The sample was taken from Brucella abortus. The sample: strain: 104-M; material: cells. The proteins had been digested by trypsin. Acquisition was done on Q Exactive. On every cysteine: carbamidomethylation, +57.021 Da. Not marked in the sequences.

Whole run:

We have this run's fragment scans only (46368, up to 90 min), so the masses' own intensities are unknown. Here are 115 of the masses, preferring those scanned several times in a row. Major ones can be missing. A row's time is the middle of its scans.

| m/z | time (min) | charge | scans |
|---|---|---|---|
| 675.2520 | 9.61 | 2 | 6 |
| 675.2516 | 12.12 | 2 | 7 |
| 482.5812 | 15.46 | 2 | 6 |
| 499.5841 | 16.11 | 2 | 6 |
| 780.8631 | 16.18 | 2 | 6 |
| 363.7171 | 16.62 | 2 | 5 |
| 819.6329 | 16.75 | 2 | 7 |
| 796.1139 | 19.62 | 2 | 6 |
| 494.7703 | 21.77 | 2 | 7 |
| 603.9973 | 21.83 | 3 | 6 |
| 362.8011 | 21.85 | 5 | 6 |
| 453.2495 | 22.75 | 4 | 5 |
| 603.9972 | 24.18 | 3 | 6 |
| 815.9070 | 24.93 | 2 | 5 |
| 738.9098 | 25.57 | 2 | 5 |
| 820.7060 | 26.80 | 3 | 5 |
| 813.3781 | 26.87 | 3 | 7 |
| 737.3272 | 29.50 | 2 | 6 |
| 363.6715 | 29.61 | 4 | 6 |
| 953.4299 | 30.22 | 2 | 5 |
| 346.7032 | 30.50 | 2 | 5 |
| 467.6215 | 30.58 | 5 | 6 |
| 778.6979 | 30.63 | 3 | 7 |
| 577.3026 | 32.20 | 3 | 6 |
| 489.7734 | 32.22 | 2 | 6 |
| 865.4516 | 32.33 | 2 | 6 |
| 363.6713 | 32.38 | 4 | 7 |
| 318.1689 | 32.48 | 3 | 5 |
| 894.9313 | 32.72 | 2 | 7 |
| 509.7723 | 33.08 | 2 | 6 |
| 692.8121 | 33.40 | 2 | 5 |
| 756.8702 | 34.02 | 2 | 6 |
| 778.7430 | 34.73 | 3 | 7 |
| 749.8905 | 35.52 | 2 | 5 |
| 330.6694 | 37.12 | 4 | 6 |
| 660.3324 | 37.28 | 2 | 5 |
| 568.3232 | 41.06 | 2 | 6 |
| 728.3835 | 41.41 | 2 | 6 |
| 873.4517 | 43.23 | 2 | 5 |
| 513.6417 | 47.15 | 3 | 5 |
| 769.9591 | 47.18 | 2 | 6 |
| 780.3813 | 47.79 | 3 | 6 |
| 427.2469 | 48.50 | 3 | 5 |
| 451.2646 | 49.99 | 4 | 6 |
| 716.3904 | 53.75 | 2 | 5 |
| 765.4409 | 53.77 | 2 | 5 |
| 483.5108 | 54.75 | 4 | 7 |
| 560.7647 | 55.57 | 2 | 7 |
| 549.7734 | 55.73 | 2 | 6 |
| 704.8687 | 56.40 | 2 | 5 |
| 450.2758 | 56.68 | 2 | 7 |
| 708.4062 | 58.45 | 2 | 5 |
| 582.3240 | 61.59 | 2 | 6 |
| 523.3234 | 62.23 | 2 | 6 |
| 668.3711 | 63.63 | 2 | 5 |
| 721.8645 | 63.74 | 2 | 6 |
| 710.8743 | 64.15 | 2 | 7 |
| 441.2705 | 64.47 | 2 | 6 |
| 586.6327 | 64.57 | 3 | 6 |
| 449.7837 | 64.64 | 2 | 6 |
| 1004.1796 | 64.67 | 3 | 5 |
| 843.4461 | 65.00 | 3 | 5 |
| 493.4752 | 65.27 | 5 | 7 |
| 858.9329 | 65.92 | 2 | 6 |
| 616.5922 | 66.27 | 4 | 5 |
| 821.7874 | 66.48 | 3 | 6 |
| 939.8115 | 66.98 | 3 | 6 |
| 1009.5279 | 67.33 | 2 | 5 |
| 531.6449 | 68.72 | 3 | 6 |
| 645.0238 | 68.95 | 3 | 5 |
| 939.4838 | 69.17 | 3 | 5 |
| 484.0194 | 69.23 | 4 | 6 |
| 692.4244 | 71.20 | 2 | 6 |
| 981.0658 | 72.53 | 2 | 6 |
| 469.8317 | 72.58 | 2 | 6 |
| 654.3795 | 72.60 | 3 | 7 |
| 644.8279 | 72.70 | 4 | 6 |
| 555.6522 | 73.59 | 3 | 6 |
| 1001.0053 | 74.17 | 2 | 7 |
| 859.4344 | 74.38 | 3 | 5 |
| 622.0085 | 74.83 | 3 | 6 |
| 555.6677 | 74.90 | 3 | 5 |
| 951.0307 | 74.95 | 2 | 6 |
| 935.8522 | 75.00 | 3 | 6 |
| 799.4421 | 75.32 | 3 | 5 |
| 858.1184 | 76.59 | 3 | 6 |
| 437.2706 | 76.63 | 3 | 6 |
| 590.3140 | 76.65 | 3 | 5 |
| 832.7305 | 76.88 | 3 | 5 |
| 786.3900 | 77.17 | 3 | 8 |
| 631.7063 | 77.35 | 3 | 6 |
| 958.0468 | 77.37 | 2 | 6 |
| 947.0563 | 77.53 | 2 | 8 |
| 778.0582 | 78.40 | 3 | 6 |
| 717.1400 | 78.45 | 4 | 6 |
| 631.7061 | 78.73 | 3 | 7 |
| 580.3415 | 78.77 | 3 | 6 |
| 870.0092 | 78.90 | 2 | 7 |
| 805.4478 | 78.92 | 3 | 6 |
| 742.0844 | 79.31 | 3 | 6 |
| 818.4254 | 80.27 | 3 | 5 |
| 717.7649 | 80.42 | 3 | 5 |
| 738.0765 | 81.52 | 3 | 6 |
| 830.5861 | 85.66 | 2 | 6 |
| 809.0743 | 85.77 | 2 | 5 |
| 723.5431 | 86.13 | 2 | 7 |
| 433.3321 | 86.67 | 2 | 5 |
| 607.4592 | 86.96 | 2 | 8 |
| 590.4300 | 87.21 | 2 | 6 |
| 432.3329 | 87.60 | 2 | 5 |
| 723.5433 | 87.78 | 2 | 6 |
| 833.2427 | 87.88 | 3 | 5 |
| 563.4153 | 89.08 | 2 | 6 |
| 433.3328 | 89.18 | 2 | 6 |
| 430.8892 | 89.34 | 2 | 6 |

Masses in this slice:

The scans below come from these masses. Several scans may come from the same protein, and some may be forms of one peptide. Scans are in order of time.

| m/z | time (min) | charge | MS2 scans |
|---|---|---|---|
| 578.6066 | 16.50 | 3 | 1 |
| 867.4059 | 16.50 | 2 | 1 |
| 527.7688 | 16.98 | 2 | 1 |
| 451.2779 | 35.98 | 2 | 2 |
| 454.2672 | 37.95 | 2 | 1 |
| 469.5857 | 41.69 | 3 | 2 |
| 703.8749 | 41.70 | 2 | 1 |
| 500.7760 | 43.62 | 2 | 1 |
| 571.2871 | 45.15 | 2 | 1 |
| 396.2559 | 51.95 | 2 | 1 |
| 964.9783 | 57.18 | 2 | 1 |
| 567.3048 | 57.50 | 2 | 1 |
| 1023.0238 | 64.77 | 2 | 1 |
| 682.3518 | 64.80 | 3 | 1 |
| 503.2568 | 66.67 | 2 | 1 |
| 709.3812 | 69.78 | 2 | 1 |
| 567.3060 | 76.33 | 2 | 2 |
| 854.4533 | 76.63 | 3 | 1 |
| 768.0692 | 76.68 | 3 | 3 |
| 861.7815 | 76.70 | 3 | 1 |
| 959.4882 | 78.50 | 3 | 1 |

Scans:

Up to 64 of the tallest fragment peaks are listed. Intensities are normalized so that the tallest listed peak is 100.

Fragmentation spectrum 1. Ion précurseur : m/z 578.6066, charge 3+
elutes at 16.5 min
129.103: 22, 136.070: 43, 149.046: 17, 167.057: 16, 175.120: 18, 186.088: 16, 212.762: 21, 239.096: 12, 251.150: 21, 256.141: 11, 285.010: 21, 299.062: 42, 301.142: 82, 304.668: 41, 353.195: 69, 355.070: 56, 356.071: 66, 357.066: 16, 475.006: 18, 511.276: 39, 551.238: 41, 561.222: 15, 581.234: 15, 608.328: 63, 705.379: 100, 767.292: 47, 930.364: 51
Assigned peaks: 175.120 y1 +R | 511.276 y4 +HAQ | 256.141 y4++ | 608.328 y5 +P | 304.668 y5++ | 705.379 y6 +P | 353.195 y6++ | 581.234 b5 | 767.292 b7 +GE | 930.364 b8 +Y | 186.088 internal-QG
Possible identities:
1. ADEHQGEYVPPHAQR (0.99)

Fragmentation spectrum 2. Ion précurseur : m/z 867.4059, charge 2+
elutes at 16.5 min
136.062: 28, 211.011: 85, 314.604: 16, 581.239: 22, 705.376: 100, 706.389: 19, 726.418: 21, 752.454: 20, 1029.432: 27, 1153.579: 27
Assigned peaks: 705.376 y6 | 1153.579 y10 | 581.239 b5 | 1029.432 b9
Possible identities:
1. ADEHQGEYVPPHAQR (0.60)

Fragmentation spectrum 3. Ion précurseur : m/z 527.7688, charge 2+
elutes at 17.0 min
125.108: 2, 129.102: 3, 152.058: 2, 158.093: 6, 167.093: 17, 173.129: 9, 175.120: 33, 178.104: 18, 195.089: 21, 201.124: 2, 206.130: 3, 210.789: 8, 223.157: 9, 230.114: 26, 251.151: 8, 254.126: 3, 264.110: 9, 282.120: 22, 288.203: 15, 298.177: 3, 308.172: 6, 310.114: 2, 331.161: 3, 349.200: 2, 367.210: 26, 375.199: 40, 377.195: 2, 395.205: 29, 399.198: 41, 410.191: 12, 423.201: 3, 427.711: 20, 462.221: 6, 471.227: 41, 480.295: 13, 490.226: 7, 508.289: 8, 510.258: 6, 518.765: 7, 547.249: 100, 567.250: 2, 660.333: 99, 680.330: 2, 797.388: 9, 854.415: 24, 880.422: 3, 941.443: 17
Assigned peaks: 175.120 y1 +R | 375.199 y3 +AE | 490.226 y4 +D | 547.249 y5 +G | 660.333 y6 +L | 797.388 y7 +H | 399.198 y7++ | 854.415 y8 +G | 427.711 y8++ | 941.443 y9 +S | 471.227 y9++ | 201.124 b2 +LS | 395.205 b4 +GH | 508.289 b5 +L | 880.422 b9 | 158.093 y1-NH3 | 462.221 y9-H2O++ | 377.195 b4-H2O | 173.129 a2 | 367.210 a4 | 480.295 a5 | 518.765 p-H2O++ | 167.093 internal-GH-CO | 195.089 internal-GH | 223.157 internal-HL-CO | 251.151 internal-HL | 264.110 internal-SGH-H2O | 282.120 internal-SGH | 308.172 internal-GHL | 423.201 internal-HLGD
Possible identities:
1. LSGHLGDAER (0.99)

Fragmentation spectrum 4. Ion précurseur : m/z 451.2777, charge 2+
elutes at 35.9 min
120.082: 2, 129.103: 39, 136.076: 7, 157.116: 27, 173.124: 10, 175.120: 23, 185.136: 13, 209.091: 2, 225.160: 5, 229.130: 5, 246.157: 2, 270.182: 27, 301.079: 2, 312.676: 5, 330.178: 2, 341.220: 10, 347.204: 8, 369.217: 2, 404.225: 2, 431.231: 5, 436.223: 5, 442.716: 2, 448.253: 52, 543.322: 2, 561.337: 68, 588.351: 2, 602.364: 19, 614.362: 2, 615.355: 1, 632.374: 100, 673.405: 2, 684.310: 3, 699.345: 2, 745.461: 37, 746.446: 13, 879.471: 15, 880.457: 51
Assigned peaks: 175.120 y1 +R | 246.157 y2 +A | 347.204 y3 +T | 448.253 y4 +T | 561.337 y5 +I | 632.374 y6 +A | 745.461 y7 +I | 270.182 b3 +GVI | 341.220 b4 +A | 229.130 y2-NH3 | 330.178 y3-NH3 | 543.322 y5-H2O | 614.362 y6-H2O | 129.103 a2
Possible identities:
1. GVIAITTAR (0.99)

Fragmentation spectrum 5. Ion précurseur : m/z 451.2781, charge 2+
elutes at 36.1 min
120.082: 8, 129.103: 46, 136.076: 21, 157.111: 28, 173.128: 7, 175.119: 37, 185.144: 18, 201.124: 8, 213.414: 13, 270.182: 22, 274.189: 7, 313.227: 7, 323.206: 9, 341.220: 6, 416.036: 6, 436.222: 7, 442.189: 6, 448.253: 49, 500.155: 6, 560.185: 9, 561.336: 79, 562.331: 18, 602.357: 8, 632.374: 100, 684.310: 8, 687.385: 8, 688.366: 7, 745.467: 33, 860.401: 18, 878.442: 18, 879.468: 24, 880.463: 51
The same precursor as scan 4 and at about the same time. Shared peaks include that scan's b3, b4, y1, y4, y5 and y6.
Assigned peaks: 175.119 y1 +R | 448.253 y4 +TTA | 561.336 y5 +I | 632.374 y6 +A | 270.182 b3 +GVI | 341.220 b4 +A | 323.206 b4-H2O | 129.103 a2 | 313.227 a4
Possible identities:
1. GVIAITTAR (0.99)

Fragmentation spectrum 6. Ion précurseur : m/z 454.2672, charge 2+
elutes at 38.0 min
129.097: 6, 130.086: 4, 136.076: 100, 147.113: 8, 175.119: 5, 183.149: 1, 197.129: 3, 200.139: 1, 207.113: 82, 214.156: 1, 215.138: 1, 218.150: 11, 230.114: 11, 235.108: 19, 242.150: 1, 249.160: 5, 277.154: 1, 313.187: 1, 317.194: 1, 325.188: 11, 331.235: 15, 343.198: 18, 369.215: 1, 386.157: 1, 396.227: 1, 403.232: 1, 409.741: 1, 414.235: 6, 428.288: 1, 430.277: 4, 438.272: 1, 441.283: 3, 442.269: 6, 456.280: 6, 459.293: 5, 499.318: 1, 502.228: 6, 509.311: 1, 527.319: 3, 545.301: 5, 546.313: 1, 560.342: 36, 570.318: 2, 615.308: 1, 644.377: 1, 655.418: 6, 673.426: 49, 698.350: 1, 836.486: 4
Assigned peaks: 147.113 y1 +K | 218.150 y2 +A | 331.235 y3 +L | 459.293 y4 +Q | 560.342 y5 +T | 673.426 y6 +L | 836.486 y7 +Y | 235.108 b2 +AY | 130.086 y1-NH3 | 200.139 y2-H2O | 441.283 y4-H2O | 442.269 y4-NH3 | 655.418 y6-H2O | 409.741 y7-H2O++ | 207.113 a2 | 197.129 internal-LT-H2O | 214.156 internal-QL-CO | 215.138 internal-LT | 230.114 internal-TQ | 242.150 internal-QL | 249.160 internal-YL-CO | 277.154 internal-YL | 313.187 internal-QLA | 325.188 internal-LTQ-H2O | 343.198 internal-LTQ | 414.235 internal-TQLA | 456.280 internal-LTQL | 136.076 imm. Y
Possible identities:
1. AYLTQLAK (0.99)

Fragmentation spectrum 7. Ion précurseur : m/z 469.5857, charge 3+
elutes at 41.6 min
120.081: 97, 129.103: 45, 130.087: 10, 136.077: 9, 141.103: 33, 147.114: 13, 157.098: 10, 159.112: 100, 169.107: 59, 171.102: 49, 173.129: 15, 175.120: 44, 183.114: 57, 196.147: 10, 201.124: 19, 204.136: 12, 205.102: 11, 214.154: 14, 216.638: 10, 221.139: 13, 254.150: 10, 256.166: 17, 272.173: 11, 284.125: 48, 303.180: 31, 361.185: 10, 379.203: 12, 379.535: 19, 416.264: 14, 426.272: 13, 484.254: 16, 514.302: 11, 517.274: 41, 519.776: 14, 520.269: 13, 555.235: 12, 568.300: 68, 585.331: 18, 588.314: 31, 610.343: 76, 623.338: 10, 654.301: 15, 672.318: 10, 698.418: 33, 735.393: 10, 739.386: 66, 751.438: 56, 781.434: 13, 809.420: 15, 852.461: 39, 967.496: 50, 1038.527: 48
Assigned peaks: 175.120 y1 +R | 303.180 y3 +GA | 416.264 y4 +L | 610.343 y6 +GH | 739.386 y7 +E | 852.461 y8 +L | 967.496 y9 +D | 484.254 y9++ | 1038.527 y10 +A | 519.776 y10++ | 568.300 y11++ +P | 379.203 y11+++ | 201.124 b2 +LS | 361.185 y7-H2O++ | 183.114 b2-H2O | 254.150 b3-H2O | 173.129 a2 | 284.125 internal-PAD
Possible identities:
1. LSAPADLEGHLGAR (0.99)

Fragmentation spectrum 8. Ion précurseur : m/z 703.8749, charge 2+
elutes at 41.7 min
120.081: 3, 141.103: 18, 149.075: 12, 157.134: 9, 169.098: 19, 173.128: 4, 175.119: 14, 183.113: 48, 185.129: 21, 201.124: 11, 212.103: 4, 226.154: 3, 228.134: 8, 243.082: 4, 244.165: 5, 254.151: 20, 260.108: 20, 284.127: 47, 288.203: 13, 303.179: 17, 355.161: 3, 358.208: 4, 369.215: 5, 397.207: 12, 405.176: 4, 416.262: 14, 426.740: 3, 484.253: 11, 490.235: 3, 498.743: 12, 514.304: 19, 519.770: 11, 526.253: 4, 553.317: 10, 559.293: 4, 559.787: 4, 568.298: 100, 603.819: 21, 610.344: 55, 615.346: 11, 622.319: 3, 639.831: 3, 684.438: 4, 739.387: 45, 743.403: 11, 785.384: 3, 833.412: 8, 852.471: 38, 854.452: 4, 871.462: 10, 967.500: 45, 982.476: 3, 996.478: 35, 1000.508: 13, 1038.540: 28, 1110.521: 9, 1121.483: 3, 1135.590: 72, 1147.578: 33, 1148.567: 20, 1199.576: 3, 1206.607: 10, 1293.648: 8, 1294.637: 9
The same neutral mass as scan 7, in a different charge state and at about the same time. Recurring here: that scan's y6, y7, y8, y9, y9++, y10, y10++ and y11++.
Assigned peaks: 175.119 y1 +R | 303.179 y3 +GA | 416.262 y4 +L | 553.317 y5 +H | 610.344 y6 +G | 739.387 y7 +E | 852.471 y8 +L | 426.740 y8++ | 967.500 y9 +D | 484.253 y9++ | 1038.540 y10 +A | 519.770 y10++ | 1135.590 y11 +P | 568.298 y11++ | 603.819 y12++ +A | 1293.648 y13 +S | 201.124 b2 +LS | 369.215 b4 +AP | 559.293 y11-H2O++ | 559.787 y11-NH3++ | 183.113 b2-H2O | 254.151 b3-H2O | 173.128 a2 | 244.165 a3 | 141.103 internal-AP-CO | 169.098 internal-AP | 284.127 internal-PAD | 355.161 internal-APAD | 397.207 internal-PADL | 526.253 internal-PADLE
Possible identities:
1. LSAPADLEGHLGAR (0.99)

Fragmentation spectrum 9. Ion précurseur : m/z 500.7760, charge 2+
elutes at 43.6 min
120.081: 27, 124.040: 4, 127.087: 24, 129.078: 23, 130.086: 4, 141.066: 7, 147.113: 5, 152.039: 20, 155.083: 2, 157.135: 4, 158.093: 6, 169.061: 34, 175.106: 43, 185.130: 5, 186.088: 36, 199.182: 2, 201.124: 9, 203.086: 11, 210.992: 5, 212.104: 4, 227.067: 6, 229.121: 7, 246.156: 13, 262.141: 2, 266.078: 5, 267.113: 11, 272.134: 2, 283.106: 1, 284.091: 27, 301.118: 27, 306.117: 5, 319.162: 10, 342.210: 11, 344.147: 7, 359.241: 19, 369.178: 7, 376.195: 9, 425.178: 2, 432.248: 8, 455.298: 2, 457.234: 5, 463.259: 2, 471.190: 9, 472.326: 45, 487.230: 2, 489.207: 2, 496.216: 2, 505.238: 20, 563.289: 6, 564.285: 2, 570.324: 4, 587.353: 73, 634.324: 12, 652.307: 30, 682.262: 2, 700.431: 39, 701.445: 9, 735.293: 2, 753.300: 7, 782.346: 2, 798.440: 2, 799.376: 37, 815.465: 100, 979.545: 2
Assigned peaks: 246.156 y2 +AR | 359.241 y3 +L | 472.326 y4 +I | 587.353 y5 +D | 700.431 y6 +I | 815.465 y7 +D | 186.088 b2 +GQ | 301.118 b3 +D | 455.298 y4-NH3 | 570.324 y5-NH3 | 798.440 y7-NH3 | 463.259 y8-H2O++ | 169.061 b2-NH3 | 283.106 b3-H2O | 284.091 b3-NH3 | 158.093 a2 | 157.135 internal-LA-CO | 185.130 internal-LA | 344.147 internal-DID | 457.234 internal-DIDI
Possible identities:
1. GQDIDILAR (0.99)
Likely also present: AMFFESNR, 2+, precursor 501.23. Ions: 203.086 b2 | 376.195 y3 | 505.238 y4 | 652.307 y5 | 799.376 y6

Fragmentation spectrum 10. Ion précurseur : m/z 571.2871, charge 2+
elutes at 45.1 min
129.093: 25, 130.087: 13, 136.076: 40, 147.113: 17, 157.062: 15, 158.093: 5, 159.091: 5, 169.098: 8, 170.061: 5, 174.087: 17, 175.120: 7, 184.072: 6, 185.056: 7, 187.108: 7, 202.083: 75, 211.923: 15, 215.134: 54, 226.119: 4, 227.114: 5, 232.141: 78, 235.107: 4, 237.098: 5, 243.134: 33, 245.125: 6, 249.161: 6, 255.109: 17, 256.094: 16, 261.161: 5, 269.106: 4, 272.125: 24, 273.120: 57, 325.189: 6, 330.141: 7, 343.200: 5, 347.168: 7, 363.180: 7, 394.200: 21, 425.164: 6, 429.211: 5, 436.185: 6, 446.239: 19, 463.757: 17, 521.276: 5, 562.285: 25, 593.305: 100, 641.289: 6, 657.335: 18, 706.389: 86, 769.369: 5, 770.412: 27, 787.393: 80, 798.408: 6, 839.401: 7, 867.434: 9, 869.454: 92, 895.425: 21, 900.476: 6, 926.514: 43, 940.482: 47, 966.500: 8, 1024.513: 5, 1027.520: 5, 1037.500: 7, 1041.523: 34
Assigned peaks: 175.120 y1 +R | 232.141 y2 +G | 347.168 y3 +D | 446.239 y4 +V | 593.305 y5 +F | 706.389 y6 +I | 869.454 y7 +Y | 940.482 y8 +A | 1027.520 y9 +S | 202.083 b2 +NS | 273.120 b3 +A | 436.185 b4 +Y | 158.093 y1-NH3 | 330.141 y3-NH3 | 429.211 y4-NH3 | 184.072 b2-H2O | 185.056 b2-NH3 | 255.109 b3-H2O | 256.094 b3-NH3 | 174.087 a2 | 245.125 a3 | 562.285 p-H2O++ | 235.107 internal-AY | 261.161 internal-IF | 272.125 internal-VDG | 136.076 imm. Y
Possible identities:
1. NSAYIFVDGR (0.99)

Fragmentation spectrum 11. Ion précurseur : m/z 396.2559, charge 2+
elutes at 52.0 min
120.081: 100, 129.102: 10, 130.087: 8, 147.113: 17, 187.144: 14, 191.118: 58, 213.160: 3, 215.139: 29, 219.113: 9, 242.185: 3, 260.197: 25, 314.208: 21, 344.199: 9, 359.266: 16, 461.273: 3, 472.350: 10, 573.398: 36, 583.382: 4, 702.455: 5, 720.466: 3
Assigned peaks: 147.113 y1 +K | 260.197 y2 +L | 359.266 y3 +V | 472.350 y4 +L | 573.398 y5 +T | 720.466 y6 +F | 219.113 b2 +AF | 129.102 y1-H2O | 130.087 y1-NH3 | 242.185 y2-H2O | 702.455 y6-H2O | 191.118 a2 | 187.144 internal-TL-CO | 213.160 internal-LV | 215.139 internal-TL | 314.208 internal-TLV | 120.081 imm. F
Possible identities:
1. AFTLVLK (0.99)

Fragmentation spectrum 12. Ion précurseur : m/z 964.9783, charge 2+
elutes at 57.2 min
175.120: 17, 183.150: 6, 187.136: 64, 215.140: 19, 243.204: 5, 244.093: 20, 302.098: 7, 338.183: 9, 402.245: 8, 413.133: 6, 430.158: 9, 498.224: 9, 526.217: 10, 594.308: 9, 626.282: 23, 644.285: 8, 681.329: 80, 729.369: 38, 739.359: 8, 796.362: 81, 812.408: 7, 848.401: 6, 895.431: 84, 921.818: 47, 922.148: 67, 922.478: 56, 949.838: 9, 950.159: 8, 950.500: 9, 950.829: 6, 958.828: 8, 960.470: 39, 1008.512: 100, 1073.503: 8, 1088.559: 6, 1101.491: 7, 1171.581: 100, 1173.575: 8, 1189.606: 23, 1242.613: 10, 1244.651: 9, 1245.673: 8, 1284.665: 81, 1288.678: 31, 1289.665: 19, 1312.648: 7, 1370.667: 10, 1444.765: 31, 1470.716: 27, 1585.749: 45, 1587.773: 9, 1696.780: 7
Assigned peaks: 175.120 y1 +R | 338.183 y2 +Y | 594.308 y5 +GAQ | 681.329 y6 +S | 796.362 y7 +D | 895.431 y8 +V | 1008.512 y9 +L | 1171.581 y10 +Y | 1284.665 y11 +L | 1470.716 y13 +GE | 1585.749 y14 +D | 215.140 b2 +TL | 644.285 b6 | 1696.780 y15-NH3 | 848.401 y15-H2O++ | 498.224 b5-NH3 | 626.282 b6-H2O | 739.359 b7-H2O | 244.093 internal-QD | 302.098 internal-DGE | 430.158 internal-QDGE
Possible identities:
1. TLQDGELYLVDSGAQYR as its M+1 isotope (0.99)

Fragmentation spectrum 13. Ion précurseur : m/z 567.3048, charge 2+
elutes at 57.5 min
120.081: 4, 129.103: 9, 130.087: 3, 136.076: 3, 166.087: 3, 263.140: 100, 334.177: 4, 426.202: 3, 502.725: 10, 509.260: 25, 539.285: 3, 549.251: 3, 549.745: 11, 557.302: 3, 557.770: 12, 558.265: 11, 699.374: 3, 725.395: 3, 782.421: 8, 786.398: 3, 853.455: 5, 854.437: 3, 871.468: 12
Assigned peaks: 166.087 y1 +F | 263.140 y2 +P | 334.177 y3 +A | 557.302 b4 | 699.374 b6 +AA | 871.468 b8 +TA | 782.421 b7-H2O | 853.455 b8-H2O | 854.437 b8-NH3 | 120.081 imm. F
Possible identities:
1. KWLEAATAPF (0.99)

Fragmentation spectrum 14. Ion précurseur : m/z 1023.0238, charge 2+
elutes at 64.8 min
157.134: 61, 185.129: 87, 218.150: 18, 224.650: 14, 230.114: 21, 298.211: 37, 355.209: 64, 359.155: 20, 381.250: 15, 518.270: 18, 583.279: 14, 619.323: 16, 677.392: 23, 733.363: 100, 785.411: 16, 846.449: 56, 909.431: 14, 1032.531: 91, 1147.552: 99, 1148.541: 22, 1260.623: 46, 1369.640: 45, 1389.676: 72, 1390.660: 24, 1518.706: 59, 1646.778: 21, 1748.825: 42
Assigned peaks: 218.150 y2 +AK | 355.209 y3 +H | 518.270 y4 +Y | 619.323 y5 +T | 733.363 y6 +N | 846.449 y7 +L | 1032.531 y8 +W | 1147.552 y9 +D | 1260.623 y10 +L | 1389.676 y11 +E | 1518.706 y12 +E | 1646.778 y13 +Q | 185.129 b2 +AL | 298.211 b3 +L | 785.411 b7 | 381.250 b4-H2O | 157.134 a2 | 230.114 internal-TQ | 359.155 internal-TQE
Possible identities:
1. ALLTQEELDWLNTYHAK (0.99)

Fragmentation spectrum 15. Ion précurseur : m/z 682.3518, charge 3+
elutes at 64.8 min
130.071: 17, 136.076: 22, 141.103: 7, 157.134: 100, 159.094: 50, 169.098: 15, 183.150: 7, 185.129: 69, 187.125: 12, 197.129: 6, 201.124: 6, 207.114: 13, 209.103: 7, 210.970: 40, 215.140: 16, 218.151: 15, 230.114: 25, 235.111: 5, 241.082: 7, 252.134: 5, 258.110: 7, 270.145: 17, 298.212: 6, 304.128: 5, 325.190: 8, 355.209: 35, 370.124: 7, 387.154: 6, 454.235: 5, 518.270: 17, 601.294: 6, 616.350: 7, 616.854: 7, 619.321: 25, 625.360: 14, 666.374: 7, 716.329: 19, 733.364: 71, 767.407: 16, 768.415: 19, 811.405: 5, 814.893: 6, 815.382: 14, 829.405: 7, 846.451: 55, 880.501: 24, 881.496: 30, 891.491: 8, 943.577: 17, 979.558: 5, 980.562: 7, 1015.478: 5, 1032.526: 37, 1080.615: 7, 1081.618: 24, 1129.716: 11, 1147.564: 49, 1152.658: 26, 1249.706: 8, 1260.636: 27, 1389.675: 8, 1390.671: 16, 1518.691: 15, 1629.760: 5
Same neutral mass as scan 14, in a different charge state and at about the same time. The peaks in common include scan 14's y4, y5, y6, y7, y8, y9, y10 and y11.
Assigned peaks: 218.151 y2 +AK | 355.209 y3 +H | 518.270 y4 +Y | 619.321 y5 +T | 733.364 y6 +N | 846.451 y7 +L | 1032.526 y8 +W | 1147.564 y9 +D | 1260.636 y10 +L | 1389.675 y11 +E | 185.129 b2 +AL | 298.212 b3 +L | 201.124 y2-NH3 | 716.329 y6-NH3 | 1629.760 y13-NH3 | 814.893 y13-H2O++ | 815.382 y13-NH3++ | 767.407 b7-H2O | 157.134 a2 | 197.129 internal-LT-H2O | 209.103 internal-HA | 215.140 internal-LT | 230.114 internal-TQ | 258.110 internal-QE | 387.154 internal-QEE | 136.076 imm. Y | 159.094 imm. W
Possible identities:
1. ALLTQEELDWLNTYHAK (0.99)

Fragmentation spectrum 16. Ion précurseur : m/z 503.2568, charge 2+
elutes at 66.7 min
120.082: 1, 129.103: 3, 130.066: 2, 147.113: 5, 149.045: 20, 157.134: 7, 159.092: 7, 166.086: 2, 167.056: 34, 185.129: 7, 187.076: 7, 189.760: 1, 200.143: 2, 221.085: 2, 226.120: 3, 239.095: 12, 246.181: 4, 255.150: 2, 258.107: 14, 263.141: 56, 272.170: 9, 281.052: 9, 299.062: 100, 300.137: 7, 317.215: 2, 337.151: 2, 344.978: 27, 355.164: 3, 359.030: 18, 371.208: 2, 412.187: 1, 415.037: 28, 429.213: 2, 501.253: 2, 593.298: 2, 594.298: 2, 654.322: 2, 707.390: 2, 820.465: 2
Assigned peaks: 166.086 y1 +F | 263.141 y2 +P | 429.213 b3 +WLE | 654.322 b6-H2O | 120.082 imm. F | 159.092 imm. W
Possible identities:
1. WLEAATAPF (0.50)

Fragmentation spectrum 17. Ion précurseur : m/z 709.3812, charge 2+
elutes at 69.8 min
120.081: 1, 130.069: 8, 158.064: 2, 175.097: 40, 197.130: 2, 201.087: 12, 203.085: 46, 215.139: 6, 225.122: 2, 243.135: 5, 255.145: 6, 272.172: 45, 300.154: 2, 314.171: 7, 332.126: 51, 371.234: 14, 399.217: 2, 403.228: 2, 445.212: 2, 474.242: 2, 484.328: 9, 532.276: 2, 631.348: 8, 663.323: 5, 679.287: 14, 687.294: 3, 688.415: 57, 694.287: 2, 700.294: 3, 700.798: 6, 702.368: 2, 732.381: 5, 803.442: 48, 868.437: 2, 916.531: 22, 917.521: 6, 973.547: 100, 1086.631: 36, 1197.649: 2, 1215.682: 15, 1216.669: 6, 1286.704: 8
Assigned peaks: 272.172 y2 +PR | 484.328 y4 +LV | 688.415 y6 +GF | 803.442 y7 +D | 916.531 y8 +L | 973.547 y9 +G | 1086.631 y10 +L | 1215.682 y11 +E | 1286.704 y12 +A | 203.085 b2 +MA | 332.126 b3 +E | 445.212 b4 +L | 255.145 y2-NH3 | 197.130 internal-VP | 201.087 internal-AE | 215.139 internal-EL-CO | 225.122 internal-EL-H2O | 243.135 internal-EL | 300.154 internal-ELG | 314.171 internal-AEL | 120.081 imm. F
Possible identities:
1. MAELGLDGFLVPR (0.99)

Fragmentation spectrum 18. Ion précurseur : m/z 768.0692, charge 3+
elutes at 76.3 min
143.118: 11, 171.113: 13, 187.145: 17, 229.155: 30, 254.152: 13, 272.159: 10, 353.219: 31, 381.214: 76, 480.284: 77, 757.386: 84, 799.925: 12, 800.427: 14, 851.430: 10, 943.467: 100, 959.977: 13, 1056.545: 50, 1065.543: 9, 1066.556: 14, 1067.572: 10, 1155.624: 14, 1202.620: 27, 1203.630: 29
Assigned peaks: 851.430 y7 | 1202.620 y10 +HTI | 799.925 y13++ +PWL | 1066.556 y18++ | 171.113 b2 +GL | 272.159 b3 +T | 254.152 b3-H2O | 143.118 a2 | 800.427 y13++ iso1 | 1203.630 y10 iso1
Possible identities:
1. GLTIGFDPWLHTIYEAEALR (0.90)

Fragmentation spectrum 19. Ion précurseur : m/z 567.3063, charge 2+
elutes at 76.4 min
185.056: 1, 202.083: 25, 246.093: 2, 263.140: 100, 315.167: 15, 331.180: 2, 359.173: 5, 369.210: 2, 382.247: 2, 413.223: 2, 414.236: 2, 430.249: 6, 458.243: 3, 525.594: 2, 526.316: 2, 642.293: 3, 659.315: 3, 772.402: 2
Assigned peaks: 263.140 y2 +PF | 315.167 internal-AATA
Possible identities:
1. KWLEAATAPF (0.60)

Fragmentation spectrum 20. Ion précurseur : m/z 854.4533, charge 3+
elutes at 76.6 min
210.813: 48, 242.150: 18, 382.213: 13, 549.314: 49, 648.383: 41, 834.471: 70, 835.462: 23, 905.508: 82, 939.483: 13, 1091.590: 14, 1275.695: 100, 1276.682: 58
Assigned peaks: 549.314 y4 | 648.383 y5 +V | 834.471 y6 +W | 905.508 y7 +A | 1091.590 y9 +SV | 1275.695 y11 +PS | 242.150 b3 +AAV | 939.483 b12-H2O
Possible identities:
1. AAVAASGASATVLTDPSSVAWVFNIR (0.90)

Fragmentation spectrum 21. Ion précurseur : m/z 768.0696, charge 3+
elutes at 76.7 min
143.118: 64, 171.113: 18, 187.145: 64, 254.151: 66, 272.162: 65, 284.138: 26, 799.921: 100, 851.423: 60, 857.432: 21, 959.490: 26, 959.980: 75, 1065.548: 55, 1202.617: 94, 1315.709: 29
Same precursor as scan 18 and at about the same time. Recurring here: scan 18's b2, b3, y7, y10 and y13++.
Assigned peaks: 851.423 y7 | 1065.548 y9 +TI | 1202.617 y10 +H | 1315.709 y11 +L | 799.921 y13++ +PW | 857.432 y14++ +D | 959.490 y16++ +GF | 171.113 b2 +GL | 272.162 b3 +T | 254.151 b3-H2O | 143.118 a2 | 284.138 internal-PW
Possible identities:
1. GLTIGFDPWLHTIYEAEALR (0.90)

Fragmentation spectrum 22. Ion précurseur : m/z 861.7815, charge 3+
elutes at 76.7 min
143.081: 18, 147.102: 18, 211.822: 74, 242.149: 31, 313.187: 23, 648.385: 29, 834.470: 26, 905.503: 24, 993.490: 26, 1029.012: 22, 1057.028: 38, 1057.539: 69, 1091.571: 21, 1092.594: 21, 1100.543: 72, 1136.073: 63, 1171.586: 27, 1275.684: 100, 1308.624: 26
Assigned peaks: 648.385 y5 | 834.470 y6 +W | 905.503 y7 +A | 1275.684 y11 | 1057.028 y20++ | 1100.543 y21++ +S | 1136.073 y22++ +A | 1171.586 y23++ +A | 143.081 b2 +AA | 242.149 b3 +V | 313.187 b4 +A | 1308.624 b15 | 1057.539 y20++ iso1
Possible identities:
1. AAVAASGASATVLTDPSSVAWVFNIR + a sodium ion in place of a proton (+21.982 Da) (site open) (0.40)

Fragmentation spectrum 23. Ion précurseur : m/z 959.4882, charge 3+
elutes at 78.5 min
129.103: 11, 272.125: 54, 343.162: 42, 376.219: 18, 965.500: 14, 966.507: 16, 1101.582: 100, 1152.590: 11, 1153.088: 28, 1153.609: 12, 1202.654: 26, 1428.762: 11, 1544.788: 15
Assigned peaks: 376.219 y4 | 1101.582 y11 | 1428.762 y14 +AQK | 965.500 y18++ | 1152.590 y21++ +NFL | 272.125 b3 +DGV | 343.162 b4 +A | 129.103 y1-H2O | 1153.088 y21++ iso1
Possible identities:
1. DGVAMVNFLSWIDAQKPGTIDEISAAK (0.90)

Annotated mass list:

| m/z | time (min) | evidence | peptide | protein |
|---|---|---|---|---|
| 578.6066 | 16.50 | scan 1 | ADEHQGEYVPPHAQR | Aminopeptidase P (Q57C91) |
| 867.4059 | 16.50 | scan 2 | ADEHQGEYVPPHAQR (uncertain) | Aminopeptidase P (Q57C91), if the peptide is right |
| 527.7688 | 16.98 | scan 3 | LSGHLGDAER | Aminopeptidase P (Q57C91) |
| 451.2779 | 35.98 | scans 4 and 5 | GVIAITTAR | Aminopeptidase P (Q57C91) |
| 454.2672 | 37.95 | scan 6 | AYLTQLAK | Aminopeptidase P (Q57C91) |
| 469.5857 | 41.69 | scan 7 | LSAPADLEGHLGAR | Aminopeptidase P (Q57C91) |
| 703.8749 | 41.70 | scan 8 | LSAPADLEGHLGAR | Aminopeptidase P (Q57C91) |
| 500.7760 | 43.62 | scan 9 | GQDIDILAR | Aminopeptidase P (Q57C91) |
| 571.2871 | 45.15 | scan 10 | NSAYIFVDGR | Aminopeptidase P (Q57C91) |
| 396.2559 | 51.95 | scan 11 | AFTLVLK | Aminopeptidase P (Q57C91) |
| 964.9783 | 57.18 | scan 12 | TLQDGELYLVDSGAQYR as its M+1 isotope | Aminopeptidase P (Q57C91) |
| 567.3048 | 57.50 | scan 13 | KWLEAATAPF | Aminopeptidase P (Q57C91) |
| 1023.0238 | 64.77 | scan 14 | ALLTQEELDWLNTYHAK | Aminopeptidase P (Q57C91) |
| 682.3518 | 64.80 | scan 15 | ALLTQEELDWLNTYHAK | Aminopeptidase P (Q57C91) |
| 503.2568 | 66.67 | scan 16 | WLEAATAPF (only a guess) | Aminopeptidase P (Q57C91), if the peptide is right |
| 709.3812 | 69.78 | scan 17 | MAELGLDGFLVPR | Aminopeptidase P (Q57C91) |
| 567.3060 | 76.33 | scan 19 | KWLEAATAPF (uncertain) | Aminopeptidase P (Q57C91), if the peptide is right |
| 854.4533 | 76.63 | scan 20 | AAVAASGASATVLTDPSSVAWVFNIR | Aminopeptidase P (Q57C91) |
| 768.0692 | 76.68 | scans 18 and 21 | GLTIGFDPWLHTIYEAEALR | Aminopeptidase P (Q57C91) |
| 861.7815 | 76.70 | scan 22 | AAVAASGASATVLTDPSSVAWVFNIR + a sodium ion in place of a proton (+21.982 Da) (site open) (only a guess) | Aminopeptidase P (Q57C91), if the peptide is right |
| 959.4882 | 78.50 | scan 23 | DGVAMVNFLSWIDAQKPGTIDEISAAK | Aminopeptidase P (Q57C91) |

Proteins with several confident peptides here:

- Scans 1, 3, 4, 5, 6, 7, 8, 9, 10, 11, 12, 13, 14, 15, 17, 18, 20, 21 and 23: 15 peptides of Aminopeptidase P (BruAb1_1413, Q57C91). These scans cover residues 26-53, 72-81, 115-134, 188-213, 250-271, 329-355, 401-417, 439-454, 461-469, 568-584 and 589-608 of its 608 residues. Scans 2, 16, 19 and 22 may belong here too.